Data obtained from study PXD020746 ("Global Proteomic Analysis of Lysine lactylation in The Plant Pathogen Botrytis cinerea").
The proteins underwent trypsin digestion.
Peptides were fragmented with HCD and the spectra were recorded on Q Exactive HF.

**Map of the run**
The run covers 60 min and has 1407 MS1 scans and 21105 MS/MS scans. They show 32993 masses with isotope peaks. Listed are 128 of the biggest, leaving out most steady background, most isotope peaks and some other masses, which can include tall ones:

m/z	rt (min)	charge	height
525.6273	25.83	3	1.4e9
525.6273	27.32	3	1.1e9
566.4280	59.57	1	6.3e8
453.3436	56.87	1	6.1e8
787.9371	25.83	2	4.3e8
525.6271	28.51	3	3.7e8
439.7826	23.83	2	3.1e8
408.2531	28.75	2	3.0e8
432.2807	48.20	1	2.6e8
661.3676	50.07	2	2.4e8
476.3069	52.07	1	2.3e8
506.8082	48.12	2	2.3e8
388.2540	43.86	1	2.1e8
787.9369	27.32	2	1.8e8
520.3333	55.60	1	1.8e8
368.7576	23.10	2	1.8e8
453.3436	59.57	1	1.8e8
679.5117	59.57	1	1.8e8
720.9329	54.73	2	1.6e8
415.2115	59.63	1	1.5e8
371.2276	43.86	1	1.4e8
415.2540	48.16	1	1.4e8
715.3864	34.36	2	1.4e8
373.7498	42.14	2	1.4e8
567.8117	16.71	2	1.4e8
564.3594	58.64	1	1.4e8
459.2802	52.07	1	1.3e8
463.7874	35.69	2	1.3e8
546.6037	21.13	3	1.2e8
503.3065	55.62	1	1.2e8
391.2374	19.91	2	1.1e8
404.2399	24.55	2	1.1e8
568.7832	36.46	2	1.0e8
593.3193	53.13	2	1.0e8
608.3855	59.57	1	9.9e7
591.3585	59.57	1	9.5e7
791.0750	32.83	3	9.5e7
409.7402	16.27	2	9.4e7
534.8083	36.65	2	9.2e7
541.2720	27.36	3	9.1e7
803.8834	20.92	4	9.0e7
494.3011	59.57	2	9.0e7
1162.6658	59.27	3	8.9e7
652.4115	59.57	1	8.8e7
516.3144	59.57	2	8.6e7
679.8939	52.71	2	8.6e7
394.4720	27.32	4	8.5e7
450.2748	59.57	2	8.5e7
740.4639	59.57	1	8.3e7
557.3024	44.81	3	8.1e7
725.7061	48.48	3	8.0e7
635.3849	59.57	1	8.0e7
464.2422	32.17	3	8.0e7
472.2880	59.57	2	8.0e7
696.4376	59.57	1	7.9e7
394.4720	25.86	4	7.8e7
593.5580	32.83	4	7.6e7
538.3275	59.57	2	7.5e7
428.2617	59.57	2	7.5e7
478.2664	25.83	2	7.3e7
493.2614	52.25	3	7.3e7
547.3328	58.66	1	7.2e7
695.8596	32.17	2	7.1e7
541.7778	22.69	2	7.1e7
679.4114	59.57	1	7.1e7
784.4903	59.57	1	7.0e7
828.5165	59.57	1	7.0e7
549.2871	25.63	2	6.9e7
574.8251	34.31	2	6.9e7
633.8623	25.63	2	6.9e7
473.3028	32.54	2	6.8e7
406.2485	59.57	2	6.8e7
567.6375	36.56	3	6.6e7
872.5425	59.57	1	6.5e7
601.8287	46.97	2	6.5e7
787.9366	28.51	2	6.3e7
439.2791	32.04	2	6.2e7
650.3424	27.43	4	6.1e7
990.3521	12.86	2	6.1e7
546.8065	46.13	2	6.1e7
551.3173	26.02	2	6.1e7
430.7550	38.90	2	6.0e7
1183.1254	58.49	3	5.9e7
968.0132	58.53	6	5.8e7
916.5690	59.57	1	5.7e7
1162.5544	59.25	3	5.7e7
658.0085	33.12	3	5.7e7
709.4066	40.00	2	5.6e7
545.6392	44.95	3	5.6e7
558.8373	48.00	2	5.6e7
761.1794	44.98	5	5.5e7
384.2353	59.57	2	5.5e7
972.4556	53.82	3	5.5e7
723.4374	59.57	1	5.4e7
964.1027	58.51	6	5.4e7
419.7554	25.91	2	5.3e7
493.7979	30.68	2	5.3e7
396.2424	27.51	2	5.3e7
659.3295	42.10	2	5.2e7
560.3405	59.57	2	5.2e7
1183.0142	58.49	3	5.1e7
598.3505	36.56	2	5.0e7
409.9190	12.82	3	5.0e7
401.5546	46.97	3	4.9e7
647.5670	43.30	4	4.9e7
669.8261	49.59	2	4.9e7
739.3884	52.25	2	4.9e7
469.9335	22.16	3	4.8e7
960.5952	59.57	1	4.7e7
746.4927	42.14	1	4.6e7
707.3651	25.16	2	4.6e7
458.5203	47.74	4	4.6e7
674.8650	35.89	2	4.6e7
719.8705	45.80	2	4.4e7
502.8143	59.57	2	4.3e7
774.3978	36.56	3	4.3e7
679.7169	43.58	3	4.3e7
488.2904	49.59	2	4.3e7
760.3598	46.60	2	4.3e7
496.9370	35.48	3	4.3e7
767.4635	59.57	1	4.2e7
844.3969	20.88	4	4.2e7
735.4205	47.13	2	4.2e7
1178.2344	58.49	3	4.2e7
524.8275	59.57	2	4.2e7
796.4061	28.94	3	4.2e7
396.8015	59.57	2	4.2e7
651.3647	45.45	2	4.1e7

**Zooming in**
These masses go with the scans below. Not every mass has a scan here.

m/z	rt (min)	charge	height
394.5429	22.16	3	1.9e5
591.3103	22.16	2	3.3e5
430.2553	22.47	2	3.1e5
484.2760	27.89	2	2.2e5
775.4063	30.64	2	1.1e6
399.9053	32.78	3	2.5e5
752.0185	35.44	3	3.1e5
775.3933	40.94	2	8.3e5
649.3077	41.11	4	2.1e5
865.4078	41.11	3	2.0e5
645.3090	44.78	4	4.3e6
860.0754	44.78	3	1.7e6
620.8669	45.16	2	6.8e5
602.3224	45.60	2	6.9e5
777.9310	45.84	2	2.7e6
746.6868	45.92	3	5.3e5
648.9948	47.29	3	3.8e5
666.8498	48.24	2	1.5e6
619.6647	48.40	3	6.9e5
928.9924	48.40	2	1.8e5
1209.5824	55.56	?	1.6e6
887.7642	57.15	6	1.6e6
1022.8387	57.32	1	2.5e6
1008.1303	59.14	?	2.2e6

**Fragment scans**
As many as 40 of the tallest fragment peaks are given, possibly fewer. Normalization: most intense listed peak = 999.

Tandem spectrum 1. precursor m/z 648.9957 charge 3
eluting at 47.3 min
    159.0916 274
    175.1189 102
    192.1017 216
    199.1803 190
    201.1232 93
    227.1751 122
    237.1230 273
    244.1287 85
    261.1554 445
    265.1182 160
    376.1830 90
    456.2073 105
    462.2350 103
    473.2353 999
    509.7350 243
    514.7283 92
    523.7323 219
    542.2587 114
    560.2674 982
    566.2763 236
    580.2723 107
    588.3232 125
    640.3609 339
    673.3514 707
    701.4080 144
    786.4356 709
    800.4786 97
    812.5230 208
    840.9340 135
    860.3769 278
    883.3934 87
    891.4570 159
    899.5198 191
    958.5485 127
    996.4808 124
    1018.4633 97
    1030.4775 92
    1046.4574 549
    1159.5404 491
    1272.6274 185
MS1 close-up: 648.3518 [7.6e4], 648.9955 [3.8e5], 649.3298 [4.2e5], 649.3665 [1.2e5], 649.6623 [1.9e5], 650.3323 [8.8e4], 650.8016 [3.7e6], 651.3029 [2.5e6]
Assignment: YTK(+86.04)DHEWILLSPDNK - highly likely, 90%
Ions assigned: 159.0916 (immonium W), 199.1803 (int(IL-CO)), 201.1232 (int(LS)), 227.1751 (int(IL)), 237.1230 (y4++), 244.1287 (y2-NH3), 261.1554 (y2), 265.1182 (b2), 376.1830 (y3), 456.2073 (y4-NH3), 473.2353 (y4), 514.7283 (b7-H2O++), 523.7323 (b7++), 542.2587 (y5-H2O), 560.2674 (y5), 566.2763 (int(HEWI)), 580.2723 (b8++), 673.3514 (y6), 786.4356 (y7), 840.9340 (y13++), 860.3769 (b6), 891.4570 (y14++), 899.5198 (y8), 1018.4633 (a7), 1046.4574 (b7), 1159.5404 (b8), 1272.6274 (b9)

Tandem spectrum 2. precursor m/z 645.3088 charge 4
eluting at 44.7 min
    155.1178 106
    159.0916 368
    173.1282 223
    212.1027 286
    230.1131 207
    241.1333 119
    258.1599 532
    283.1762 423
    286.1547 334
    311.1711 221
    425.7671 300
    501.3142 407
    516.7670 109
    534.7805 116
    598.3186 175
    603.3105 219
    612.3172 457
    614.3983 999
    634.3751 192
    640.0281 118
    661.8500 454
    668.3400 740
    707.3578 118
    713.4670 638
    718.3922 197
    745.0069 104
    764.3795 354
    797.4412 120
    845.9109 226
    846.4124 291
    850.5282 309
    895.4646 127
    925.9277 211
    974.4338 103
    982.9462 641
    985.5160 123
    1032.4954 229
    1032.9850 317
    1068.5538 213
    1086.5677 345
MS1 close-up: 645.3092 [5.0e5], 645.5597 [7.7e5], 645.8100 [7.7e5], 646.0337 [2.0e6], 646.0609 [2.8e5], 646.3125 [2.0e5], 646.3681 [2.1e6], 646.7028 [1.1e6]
Assignment: AGTVWVNC(+57.02)YNMLHHQVPFGGYK - highly likely, 90%
Ions assigned: 159.0916 (immonium W), 212.1027 (b3-H2O), 230.1131 (b3), 311.1711 (b4-H2O), 516.7670 (y9++), 668.3400 (y6), 707.3578 (y12++), 764.3795 (y13++), 845.9109 (y14++), 846.4124 (y14++ M+1), 895.4646 (y8), 925.9277 (y15++), 974.4338 (y16-NH3++), 982.9462 (y16++)

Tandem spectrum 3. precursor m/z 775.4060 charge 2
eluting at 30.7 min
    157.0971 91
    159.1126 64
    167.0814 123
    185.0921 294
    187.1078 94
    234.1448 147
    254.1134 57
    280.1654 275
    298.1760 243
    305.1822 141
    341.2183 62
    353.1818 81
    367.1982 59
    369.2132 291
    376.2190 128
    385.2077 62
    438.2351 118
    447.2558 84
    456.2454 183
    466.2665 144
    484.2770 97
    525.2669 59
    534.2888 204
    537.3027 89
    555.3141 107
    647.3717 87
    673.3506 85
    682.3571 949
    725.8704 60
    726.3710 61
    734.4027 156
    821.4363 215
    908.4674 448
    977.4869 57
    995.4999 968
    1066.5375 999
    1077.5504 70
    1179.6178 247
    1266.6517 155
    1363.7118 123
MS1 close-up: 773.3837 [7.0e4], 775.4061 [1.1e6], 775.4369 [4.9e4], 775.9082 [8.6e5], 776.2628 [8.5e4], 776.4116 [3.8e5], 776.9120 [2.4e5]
Assignment: VSPSLASSSSISAAASK - almost certain, 99%
Ions assigned: 157.0971 (int(SP-CO)), 159.1126 (a2), 167.0814 (int(SP-H2O)), 185.0921 (int(SP)), 187.1078 (b2), 234.1448 (y2), 280.1654 (int(PSL-H2O)), 298.1760 (int(PSL)), 305.1822 (y3), 353.1818 (b4-H2O), 369.2132 (int(PSLA)), 376.2190 (y4), 385.2077 (int(SPSL)), 447.2558 (y5), 456.2454 (int(PSLAS)), 466.2665 (b5-H2O), 484.2770 (b5), 534.2888 (y6), 537.3027 (b6-H2O), 555.3141 (b6), 647.3717 (y7), 673.3506 (y15-H2O++), 682.3571 (y15++), 725.8704 (y16++), 726.3710 (y16++ M+1), 734.4027 (y8), 821.4363 (y9), 908.4674 (y10), 977.4869 (y11-H2O), 995.4999 (y11), 1066.5375 (y12), 1179.6178 (y13), 1266.6517 (y14), 1363.7118 (y15)

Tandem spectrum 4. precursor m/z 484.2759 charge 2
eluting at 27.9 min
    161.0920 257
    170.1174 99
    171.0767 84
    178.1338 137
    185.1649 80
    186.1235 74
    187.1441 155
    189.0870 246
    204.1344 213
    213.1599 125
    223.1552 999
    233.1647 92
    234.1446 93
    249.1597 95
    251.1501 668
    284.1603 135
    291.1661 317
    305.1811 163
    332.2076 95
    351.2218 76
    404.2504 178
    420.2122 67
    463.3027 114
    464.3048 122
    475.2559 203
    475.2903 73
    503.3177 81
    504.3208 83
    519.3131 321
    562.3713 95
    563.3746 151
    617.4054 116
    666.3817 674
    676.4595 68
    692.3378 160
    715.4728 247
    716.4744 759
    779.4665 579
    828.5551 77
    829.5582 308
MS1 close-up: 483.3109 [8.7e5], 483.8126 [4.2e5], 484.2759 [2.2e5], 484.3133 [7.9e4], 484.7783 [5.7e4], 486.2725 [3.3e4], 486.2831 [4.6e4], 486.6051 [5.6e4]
Assignment: STLFK(+86.04)ASK - highly likely, 90%
Ions assigned: 161.0920 (a2), 171.0767 (b2-H2O), 189.0870 (b2), 234.1446 (y2), 284.1603 (b3-H2O), 305.1811 (y3), 475.2903 (int(LFK(+86.04))), 519.3131 (y4), 666.3817 (y5), 779.4665 (y6)

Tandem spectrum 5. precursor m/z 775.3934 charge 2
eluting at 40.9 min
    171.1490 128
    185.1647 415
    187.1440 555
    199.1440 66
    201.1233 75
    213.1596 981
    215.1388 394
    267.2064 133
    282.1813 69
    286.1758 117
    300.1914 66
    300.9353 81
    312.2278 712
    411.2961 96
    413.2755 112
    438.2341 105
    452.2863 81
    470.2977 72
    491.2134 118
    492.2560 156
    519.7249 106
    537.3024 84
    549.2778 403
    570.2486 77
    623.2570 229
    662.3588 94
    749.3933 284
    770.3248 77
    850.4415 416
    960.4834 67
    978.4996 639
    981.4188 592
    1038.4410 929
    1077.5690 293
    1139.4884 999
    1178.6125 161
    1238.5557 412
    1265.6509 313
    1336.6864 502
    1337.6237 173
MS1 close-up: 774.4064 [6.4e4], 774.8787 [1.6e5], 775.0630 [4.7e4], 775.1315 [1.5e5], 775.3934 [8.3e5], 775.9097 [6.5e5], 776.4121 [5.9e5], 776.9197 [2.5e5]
Assignment: VLVVTGPNFGC(+57.02)GSSR - almost certain, 99%
Ions assigned: 171.1490 (int(VV-CO)), 185.1647 (a2), 199.1440 (int(VV)), 201.1233 (int(VT)), 213.1596 (b2), 282.1813 (int(VVT-H2O)), 300.1914 (int(VVT)), 312.2278 (b3), 411.2961 (b4), 413.2755 (int(LVVT)), 491.2134 (y9++), 519.7249 (y10++), 570.2486 (y11++), 623.2570 (y6), 770.3248 (y7), 981.4188 (y9), 1038.4410 (y10), 1139.4884 (y11), 1238.5557 (y12), 1337.6237 (y13)
Another precursor seems to contribute: TIASTVQTSLGPYGR (2+), giving 215.1388 (b2), 286.1758 (b3), 492.2560 (y4), 549.2778 (y5), 662.3588 (y6), 749.3933 (y7), 850.4415 (y8), 978.4996 (y9), 1077.5690 (y10), 1178.6125 (y11), 1265.6509 (y12), 1336.6864 (y13)

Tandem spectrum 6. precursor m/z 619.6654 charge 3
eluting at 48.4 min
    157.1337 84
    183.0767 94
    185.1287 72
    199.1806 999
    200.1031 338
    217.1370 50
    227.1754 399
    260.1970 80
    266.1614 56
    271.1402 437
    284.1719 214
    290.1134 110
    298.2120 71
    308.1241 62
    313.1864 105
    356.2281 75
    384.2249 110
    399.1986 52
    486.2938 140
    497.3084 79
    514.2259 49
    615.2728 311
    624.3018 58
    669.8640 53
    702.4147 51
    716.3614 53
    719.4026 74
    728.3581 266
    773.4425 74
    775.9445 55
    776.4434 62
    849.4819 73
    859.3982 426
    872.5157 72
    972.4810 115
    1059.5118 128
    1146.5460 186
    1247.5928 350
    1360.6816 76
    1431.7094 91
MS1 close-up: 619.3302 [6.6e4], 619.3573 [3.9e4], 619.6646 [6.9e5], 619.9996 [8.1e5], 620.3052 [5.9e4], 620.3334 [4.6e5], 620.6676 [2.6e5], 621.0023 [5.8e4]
Assignment: LIAQAITSSIMITDDHK - almost certain, 99%
Ions assigned: 157.1337 (int(IA-CO)), 185.1287 (int(IA)), 199.1806 (a2), 200.1031 (y3++), 227.1754 (b2), 266.1614 (y2-H2O), 271.1402 (int(AQA)), 284.1719 (y2), 298.2120 (b3), 313.1864 (int(IAQ)), 384.2249 (int(IAQA)), 399.1986 (y3), 497.3084 (b5), 514.2259 (y4), 615.2728 (y5), 624.3018 (y11++), 716.3614 (y13++), 728.3581 (y6), 859.3982 (y7), 972.4810 (y8), 1059.5118 (y9), 1146.5460 (y10), 1247.5928 (y11), 1360.6816 (y12), 1431.7094 (y13)

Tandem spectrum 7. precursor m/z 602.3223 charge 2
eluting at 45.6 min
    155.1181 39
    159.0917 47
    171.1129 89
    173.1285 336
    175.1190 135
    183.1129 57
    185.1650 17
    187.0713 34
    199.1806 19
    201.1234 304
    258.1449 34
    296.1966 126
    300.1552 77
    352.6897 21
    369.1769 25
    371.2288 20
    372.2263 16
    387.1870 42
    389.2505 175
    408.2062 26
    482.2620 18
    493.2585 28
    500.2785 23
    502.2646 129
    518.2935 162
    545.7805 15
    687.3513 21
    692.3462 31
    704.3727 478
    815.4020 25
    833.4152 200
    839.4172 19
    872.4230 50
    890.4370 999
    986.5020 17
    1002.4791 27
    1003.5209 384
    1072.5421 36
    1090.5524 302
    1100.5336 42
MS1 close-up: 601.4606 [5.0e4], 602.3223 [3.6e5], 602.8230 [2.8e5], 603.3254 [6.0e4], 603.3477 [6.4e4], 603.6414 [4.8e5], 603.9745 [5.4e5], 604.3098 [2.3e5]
Assignment: LSLGEWEK(+86.04)R - highly likely, 90%
Ions assigned: 159.0917 (immonium W), 171.1129 (int(LG)), 173.1285 (a2), 175.1190 (y1), 183.1129 (b2-H2O), 187.0713 (int(GE)), 201.1234 (b2), 258.1449 (int(SLG)), 296.1966 (b3-H2O), 300.1552 (int(LGE)), 352.6897 (y4++), 371.2288 (b4), 372.2263 (y2-NH3), 387.1870 (int(SLGE)), 389.2505 (y2), 408.2062 (y5-H2O++), 482.2620 (b5-H2O), 493.2585 (y7-H2O++), 502.2646 (y7++), 518.2935 (y3), 545.7805 (y8++), 687.3513 (y4-NH3), 704.3727 (y4), 833.4152 (y5), 872.4230 (y6-H2O), 890.4370 (y6), 986.5020 (y7-NH3), 1003.5209 (y7), 1072.5421 (y8-H2O), 1090.5524 (y8)

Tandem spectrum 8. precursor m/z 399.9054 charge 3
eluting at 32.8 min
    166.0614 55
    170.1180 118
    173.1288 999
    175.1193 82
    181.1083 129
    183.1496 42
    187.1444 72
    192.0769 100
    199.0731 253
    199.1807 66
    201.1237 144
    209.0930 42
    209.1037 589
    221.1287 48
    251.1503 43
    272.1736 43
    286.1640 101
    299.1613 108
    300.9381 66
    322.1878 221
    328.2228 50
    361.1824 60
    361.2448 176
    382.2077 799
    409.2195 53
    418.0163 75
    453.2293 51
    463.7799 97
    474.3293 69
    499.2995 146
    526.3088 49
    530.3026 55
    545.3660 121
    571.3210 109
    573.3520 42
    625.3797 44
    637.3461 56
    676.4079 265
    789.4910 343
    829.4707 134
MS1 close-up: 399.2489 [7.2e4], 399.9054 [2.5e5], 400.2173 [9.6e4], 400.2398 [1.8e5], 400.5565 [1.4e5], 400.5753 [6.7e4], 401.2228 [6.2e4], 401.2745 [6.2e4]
Assignment: SIAHIMALK(+86.04)K - highly likely, 85%
Ions assigned: 173.1288 (a2), 181.1083 (int(AH-CO)), 201.1237 (b2), 209.1037 (int(AH)), 251.1503 (int(HI)), 322.1878 (int(IAH)), 328.2228 (int(LK(+86.04))), 361.2448 (y2), 409.2195 (b4), 453.2293 (int(AHIM)), 463.7799 (y7++), 474.3293 (y3), 499.2995 (y8++), 530.3026 (int(MALK(+86.04))), 545.3660 (y4), 676.4079 (y5), 789.4910 (y6)

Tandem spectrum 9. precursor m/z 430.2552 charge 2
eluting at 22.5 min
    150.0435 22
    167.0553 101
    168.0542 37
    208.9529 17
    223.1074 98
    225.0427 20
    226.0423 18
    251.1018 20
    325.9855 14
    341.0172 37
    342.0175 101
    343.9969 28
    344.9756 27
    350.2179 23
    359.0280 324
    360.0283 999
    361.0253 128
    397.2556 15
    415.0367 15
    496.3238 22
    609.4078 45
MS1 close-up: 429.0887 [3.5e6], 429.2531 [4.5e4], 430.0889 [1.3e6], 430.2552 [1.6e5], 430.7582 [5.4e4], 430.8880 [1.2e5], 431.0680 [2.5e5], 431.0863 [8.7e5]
Assignment: SYLVHLK - highly likely, 90%
Ions assigned: 223.1074 (a2), 251.1018 (b2), 397.2556 (y3), 496.3238 (y4), 609.4078 (y5)

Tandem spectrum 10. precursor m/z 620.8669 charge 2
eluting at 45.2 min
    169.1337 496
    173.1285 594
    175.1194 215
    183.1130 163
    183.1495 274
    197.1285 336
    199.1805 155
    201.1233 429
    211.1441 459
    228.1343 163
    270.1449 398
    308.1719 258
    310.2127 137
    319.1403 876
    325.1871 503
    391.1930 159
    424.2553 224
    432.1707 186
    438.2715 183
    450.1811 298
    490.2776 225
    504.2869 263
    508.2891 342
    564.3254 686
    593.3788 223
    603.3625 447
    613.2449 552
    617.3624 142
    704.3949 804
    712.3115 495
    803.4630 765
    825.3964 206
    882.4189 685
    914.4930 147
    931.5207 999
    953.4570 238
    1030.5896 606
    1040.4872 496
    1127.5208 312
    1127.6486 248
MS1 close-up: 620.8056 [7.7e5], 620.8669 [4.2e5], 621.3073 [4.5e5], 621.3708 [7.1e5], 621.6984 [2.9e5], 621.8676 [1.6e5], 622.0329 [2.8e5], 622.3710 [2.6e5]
Assignment: IPVQVSILSER - almost certain, 99%
Ions assigned: 175.1194 (y1), 183.1495 (a2), 211.1441 (b2), 310.2127 (b3), 325.1871 (int(PVQ)), 391.1930 (y3), 424.2553 (int(PVQV)), 438.2715 (b4), 564.3254 (y10++), 617.3624 (y5), 704.3949 (y6), 803.4630 (y7), 914.4930 (y8-NH3), 931.5207 (y8), 1030.5896 (y9), 1127.6486 (y10)

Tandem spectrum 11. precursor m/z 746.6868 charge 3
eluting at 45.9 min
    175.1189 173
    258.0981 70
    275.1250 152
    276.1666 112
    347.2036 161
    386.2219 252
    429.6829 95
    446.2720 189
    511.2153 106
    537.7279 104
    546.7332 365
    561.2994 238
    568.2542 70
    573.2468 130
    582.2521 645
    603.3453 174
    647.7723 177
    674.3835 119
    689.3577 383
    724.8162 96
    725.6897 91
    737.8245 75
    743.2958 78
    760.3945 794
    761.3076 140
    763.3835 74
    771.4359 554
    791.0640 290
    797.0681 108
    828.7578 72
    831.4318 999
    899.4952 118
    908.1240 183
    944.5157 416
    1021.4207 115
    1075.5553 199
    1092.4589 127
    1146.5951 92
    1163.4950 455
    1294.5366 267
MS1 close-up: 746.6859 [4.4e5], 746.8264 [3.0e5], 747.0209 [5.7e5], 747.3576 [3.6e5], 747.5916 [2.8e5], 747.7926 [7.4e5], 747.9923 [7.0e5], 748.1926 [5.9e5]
Assignment: ADRDESSPYAAMLAAQDVATR - almost certain, 99%
Ions assigned: 175.1189 (y1), 276.1666 (y2), 347.2036 (y3), 429.6829 (b8++), 446.2720 (y4), 511.2153 (b9++), 537.7279 (b10-H2O++), 546.7332 (b10++), 561.2994 (y5), 573.2468 (b11-H2O++), 582.2521 (b11++), 647.7723 (b12++), 689.3577 (y6), 743.2958 (b7-H2O), 760.3945 (y7), 761.3076 (b7), 831.4318 (y8), 944.5157 (y9), 1021.4207 (b9), 1075.5553 (y10), 1092.4589 (b10), 1146.5951 (y11), 1163.4950 (b11), 1294.5366 (b12)

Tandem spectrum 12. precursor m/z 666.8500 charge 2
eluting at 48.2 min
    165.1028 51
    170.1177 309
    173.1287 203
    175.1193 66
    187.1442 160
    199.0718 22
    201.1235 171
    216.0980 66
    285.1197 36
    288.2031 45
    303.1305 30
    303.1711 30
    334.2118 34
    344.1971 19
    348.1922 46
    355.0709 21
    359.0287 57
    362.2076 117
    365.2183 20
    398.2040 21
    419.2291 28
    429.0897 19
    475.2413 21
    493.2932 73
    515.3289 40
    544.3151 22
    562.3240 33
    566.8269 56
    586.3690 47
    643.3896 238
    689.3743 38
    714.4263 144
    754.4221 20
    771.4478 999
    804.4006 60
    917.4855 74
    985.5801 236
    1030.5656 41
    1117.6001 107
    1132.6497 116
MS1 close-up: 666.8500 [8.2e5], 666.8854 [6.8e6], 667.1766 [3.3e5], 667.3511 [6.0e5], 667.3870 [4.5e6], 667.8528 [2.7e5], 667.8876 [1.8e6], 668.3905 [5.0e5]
Assignment: SQSLLDK(+86.04)WNR - about even, 40%
Ions assigned: 175.1193 (y1), 199.0718 (b2-NH3), 216.0980 (b2), 285.1197 (b3-H2O), 303.1305 (b3), 398.2040 (b4-H2O), 475.2413 (y3), 689.3743 (y4), 804.4006 (y5), 917.4855 (y6), 1030.5656 (y7), 1117.6001 (y8)

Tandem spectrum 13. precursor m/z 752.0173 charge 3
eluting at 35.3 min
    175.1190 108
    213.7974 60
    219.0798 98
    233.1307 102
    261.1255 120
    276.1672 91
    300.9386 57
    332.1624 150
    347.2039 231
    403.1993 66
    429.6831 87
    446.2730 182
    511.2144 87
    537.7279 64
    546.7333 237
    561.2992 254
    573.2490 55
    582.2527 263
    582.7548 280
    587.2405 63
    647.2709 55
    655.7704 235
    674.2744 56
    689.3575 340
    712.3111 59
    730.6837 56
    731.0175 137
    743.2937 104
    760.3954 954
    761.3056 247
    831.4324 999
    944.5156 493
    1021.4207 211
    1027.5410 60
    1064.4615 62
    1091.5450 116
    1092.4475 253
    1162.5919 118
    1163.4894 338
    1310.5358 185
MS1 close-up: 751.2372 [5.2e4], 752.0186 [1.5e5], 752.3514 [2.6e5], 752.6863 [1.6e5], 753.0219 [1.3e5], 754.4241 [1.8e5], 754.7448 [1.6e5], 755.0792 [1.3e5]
Relative to scan 11, this peptide measures about 15.99 Da heavier. Recurring here: scan 11's y2, y3, y4, y5, y6, y7, y8 and y9. Shifted by that mass, divided by the ion's charge: that scan's b12 to 1310.5358, b12++ to 655.7704, y10 to 1091.5450, y11 to 1162.5919.
Assignment: ADRDESSPYAAM(+15.99)LAAQDVATR - almost certain, 99%
Ions assigned: 175.1190 (y1), 219.0798 (int(AM(+15.99))), 233.1307 (int(PY-CO)), 261.1255 (int(PY)), 276.1672 (y2), 332.1624 (int(PYA)), 347.2039 (y3), 403.1993 (int(PYAA)), 429.6831 (b8++), 446.2730 (y4), 511.2144 (b9++), 537.7279 (b10-H2O++), 546.7333 (b10++), 561.2992 (y5), 573.2490 (b11-H2O++), 582.2527 (b11++), 582.7548 (b11++ M+1), 587.2405 (b5), 655.7704 (b12++), 674.2744 (b6), 689.3575 (y6), 712.3111 (b13++), 730.6837 (precursor-CH4SO+++), 731.0175 (precursor-CH4SO+++ M+1), 743.2937 (b7-H2O), 760.3954 (y7), 761.3056 (b7), 831.4324 (y8), 944.5156 (y9), 1021.4207 (b9), 1091.5450 (y10), 1162.5919 (y11), 1163.4894 (b11), 1310.5358 (b12)

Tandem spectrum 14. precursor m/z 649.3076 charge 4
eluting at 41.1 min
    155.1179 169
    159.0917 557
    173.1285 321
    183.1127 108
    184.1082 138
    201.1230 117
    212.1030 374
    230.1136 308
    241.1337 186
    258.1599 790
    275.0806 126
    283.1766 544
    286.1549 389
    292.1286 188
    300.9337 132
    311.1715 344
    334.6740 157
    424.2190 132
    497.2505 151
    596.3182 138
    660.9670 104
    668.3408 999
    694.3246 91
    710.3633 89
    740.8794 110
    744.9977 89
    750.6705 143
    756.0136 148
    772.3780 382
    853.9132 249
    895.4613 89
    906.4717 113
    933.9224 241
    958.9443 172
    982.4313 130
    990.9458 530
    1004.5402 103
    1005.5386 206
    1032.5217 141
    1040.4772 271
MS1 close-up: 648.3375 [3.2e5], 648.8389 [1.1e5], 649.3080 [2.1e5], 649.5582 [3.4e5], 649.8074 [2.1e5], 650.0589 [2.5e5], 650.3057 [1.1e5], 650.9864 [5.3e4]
Relative to scan 2, the neutral mass is about 16.00 Da heavier. Shared peaks include scan 2's b3, y6 and y8. Moved by the same mass, divided by the ion's charge: that scan's y13++ to 772.3780, y14++ to 853.9132, y15++ to 933.9224, y16++ to 990.9458.
Assignment: AGTVWVNC(+57.02)YNM(+15.99)LHHQVPFGGYK - almost certain, 99%
Ions assigned: 159.0917 (immonium W), 173.1285 (int(TV-CO)), 183.1127 (int(TV-H2O)), 201.1230 (int(TV)), 212.1030 (b3-H2O), 230.1136 (b3), 258.1599 (int(VW-CO)), 275.0806 (int(NC(+57.02))), 286.1549 (int(VW)), 311.1715 (b4-H2O), 334.6740 (y6++), 424.2190 (y4), 497.2505 (b5-H2O), 596.3182 (b6-H2O), 660.9670 (y16+++), 668.3408 (y6), 710.3633 (b7-H2O), 756.0136 (y18+++), 772.3780 (y13++), 853.9132 (y14++), 895.4613 (y8), 933.9224 (y15++), 958.9443 (y16-CH4SO++), 982.4313 (y16-NH3++), 990.9458 (y16++), 1032.5217 (y9), 1040.4772 (y17++)

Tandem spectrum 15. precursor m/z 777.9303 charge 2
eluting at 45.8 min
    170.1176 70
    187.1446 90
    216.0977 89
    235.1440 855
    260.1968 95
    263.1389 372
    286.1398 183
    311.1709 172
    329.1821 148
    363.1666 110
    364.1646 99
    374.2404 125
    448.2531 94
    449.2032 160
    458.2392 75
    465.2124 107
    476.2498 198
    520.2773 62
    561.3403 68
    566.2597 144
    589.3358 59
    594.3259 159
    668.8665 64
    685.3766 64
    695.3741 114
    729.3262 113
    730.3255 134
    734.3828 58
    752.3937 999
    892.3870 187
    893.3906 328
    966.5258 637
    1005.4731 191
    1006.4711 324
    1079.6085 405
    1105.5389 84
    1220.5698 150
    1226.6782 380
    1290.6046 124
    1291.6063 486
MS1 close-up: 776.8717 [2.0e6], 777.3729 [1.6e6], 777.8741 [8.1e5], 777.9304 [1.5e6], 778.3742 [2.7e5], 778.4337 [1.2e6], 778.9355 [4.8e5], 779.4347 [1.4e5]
Assignment: LSQFLK(+86.04)GTGYNLK - highly likely, 90%
Ions assigned: 216.0977 (int(SQ)), 260.1968 (y2), 311.1709 (b3-H2O), 329.1821 (b3), 363.1666 (int(SQF)), 374.2404 (y3), 448.2531 (a4), 458.2392 (b4-H2O), 476.2498 (b4), 520.2773 (y4-NH3), 561.3403 (a5), 589.3358 (b5), 594.3259 (y5), 668.8665 (y11-H2O++), 695.3741 (y6), 734.3828 (y7-H2O), 752.3937 (y7), 966.5258 (y8), 1079.6085 (y9), 1226.6782 (y10)

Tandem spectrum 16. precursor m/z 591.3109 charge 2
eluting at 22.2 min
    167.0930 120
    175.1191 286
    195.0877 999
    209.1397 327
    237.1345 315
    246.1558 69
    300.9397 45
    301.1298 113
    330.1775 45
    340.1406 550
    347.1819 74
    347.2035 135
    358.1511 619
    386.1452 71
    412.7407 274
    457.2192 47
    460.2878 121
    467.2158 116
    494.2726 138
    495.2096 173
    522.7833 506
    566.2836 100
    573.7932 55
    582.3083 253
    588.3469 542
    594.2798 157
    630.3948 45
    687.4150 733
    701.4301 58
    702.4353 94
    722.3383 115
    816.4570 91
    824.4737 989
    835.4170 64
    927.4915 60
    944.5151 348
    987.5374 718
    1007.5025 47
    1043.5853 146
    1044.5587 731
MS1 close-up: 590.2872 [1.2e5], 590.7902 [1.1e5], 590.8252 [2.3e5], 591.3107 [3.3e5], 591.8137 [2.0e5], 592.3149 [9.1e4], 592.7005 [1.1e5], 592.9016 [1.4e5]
Assignment: HGYHVQITAR - almost certain, 99%
Ions assigned: 167.0930 (a2), 175.1191 (y1), 195.0877 (b2), 209.1397 (int(HV-CO)), 237.1345 (int(HV)), 246.1558 (y2), 301.1298 (int(YH)), 330.1775 (y3-NH3), 340.1406 (b3-H2O), 347.2035 (y3), 358.1511 (b3), 412.7407 (y7++), 457.2192 (int(GYHV)), 460.2878 (y4), 467.2158 (a4), 494.2726 (y8++), 495.2096 (b4), 522.7833 (y9++), 566.2836 (a5), 582.3083 (precursor-H2O++), 588.3469 (y5), 594.2798 (b5), 687.4150 (y6), 722.3383 (b6), 824.4737 (y7), 835.4170 (b7), 987.5374 (y8), 1007.5025 (b9), 1044.5587 (y9)

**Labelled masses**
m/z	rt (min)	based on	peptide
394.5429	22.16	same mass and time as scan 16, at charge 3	HGYHVQITAR
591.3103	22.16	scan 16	HGYHVQITAR
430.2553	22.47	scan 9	SYLVHLK
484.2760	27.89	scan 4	STLFK(+86.04)ASK
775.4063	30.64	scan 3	VSPSLASSSSISAAASK
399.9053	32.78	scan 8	SIAHIMALK(+86.04)K
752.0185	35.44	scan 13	ADRDESSPYAAM(+15.99)LAAQDVATR
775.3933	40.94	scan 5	VLVVTGPNFGC(+57.02)GSSR
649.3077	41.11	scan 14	AGTVWVNC(+57.02)YNM(+15.99)LHHQVPFGGYK
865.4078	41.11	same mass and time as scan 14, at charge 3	AGTVWVNC(+57.02)YNM(+15.99)LHHQVPFGGYK
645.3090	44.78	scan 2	AGTVWVNC(+57.02)YNMLHHQVPFGGYK
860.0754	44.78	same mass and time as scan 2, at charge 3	AGTVWVNC(+57.02)YNMLHHQVPFGGYK
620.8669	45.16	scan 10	IPVQVSILSER
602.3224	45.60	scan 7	LSLGEWEK(+86.04)R
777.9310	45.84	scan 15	LSQFLK(+86.04)GTGYNLK
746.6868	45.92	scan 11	ADRDESSPYAAMLAAQDVATR
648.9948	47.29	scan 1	YTK(+86.04)DHEWILLSPDNK
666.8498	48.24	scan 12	SQSLLDK(+86.04)WNR (only a guess)
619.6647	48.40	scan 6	LIAQAITSSIMITDDHK
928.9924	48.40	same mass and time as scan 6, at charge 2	LIAQAITSSIMITDDHK
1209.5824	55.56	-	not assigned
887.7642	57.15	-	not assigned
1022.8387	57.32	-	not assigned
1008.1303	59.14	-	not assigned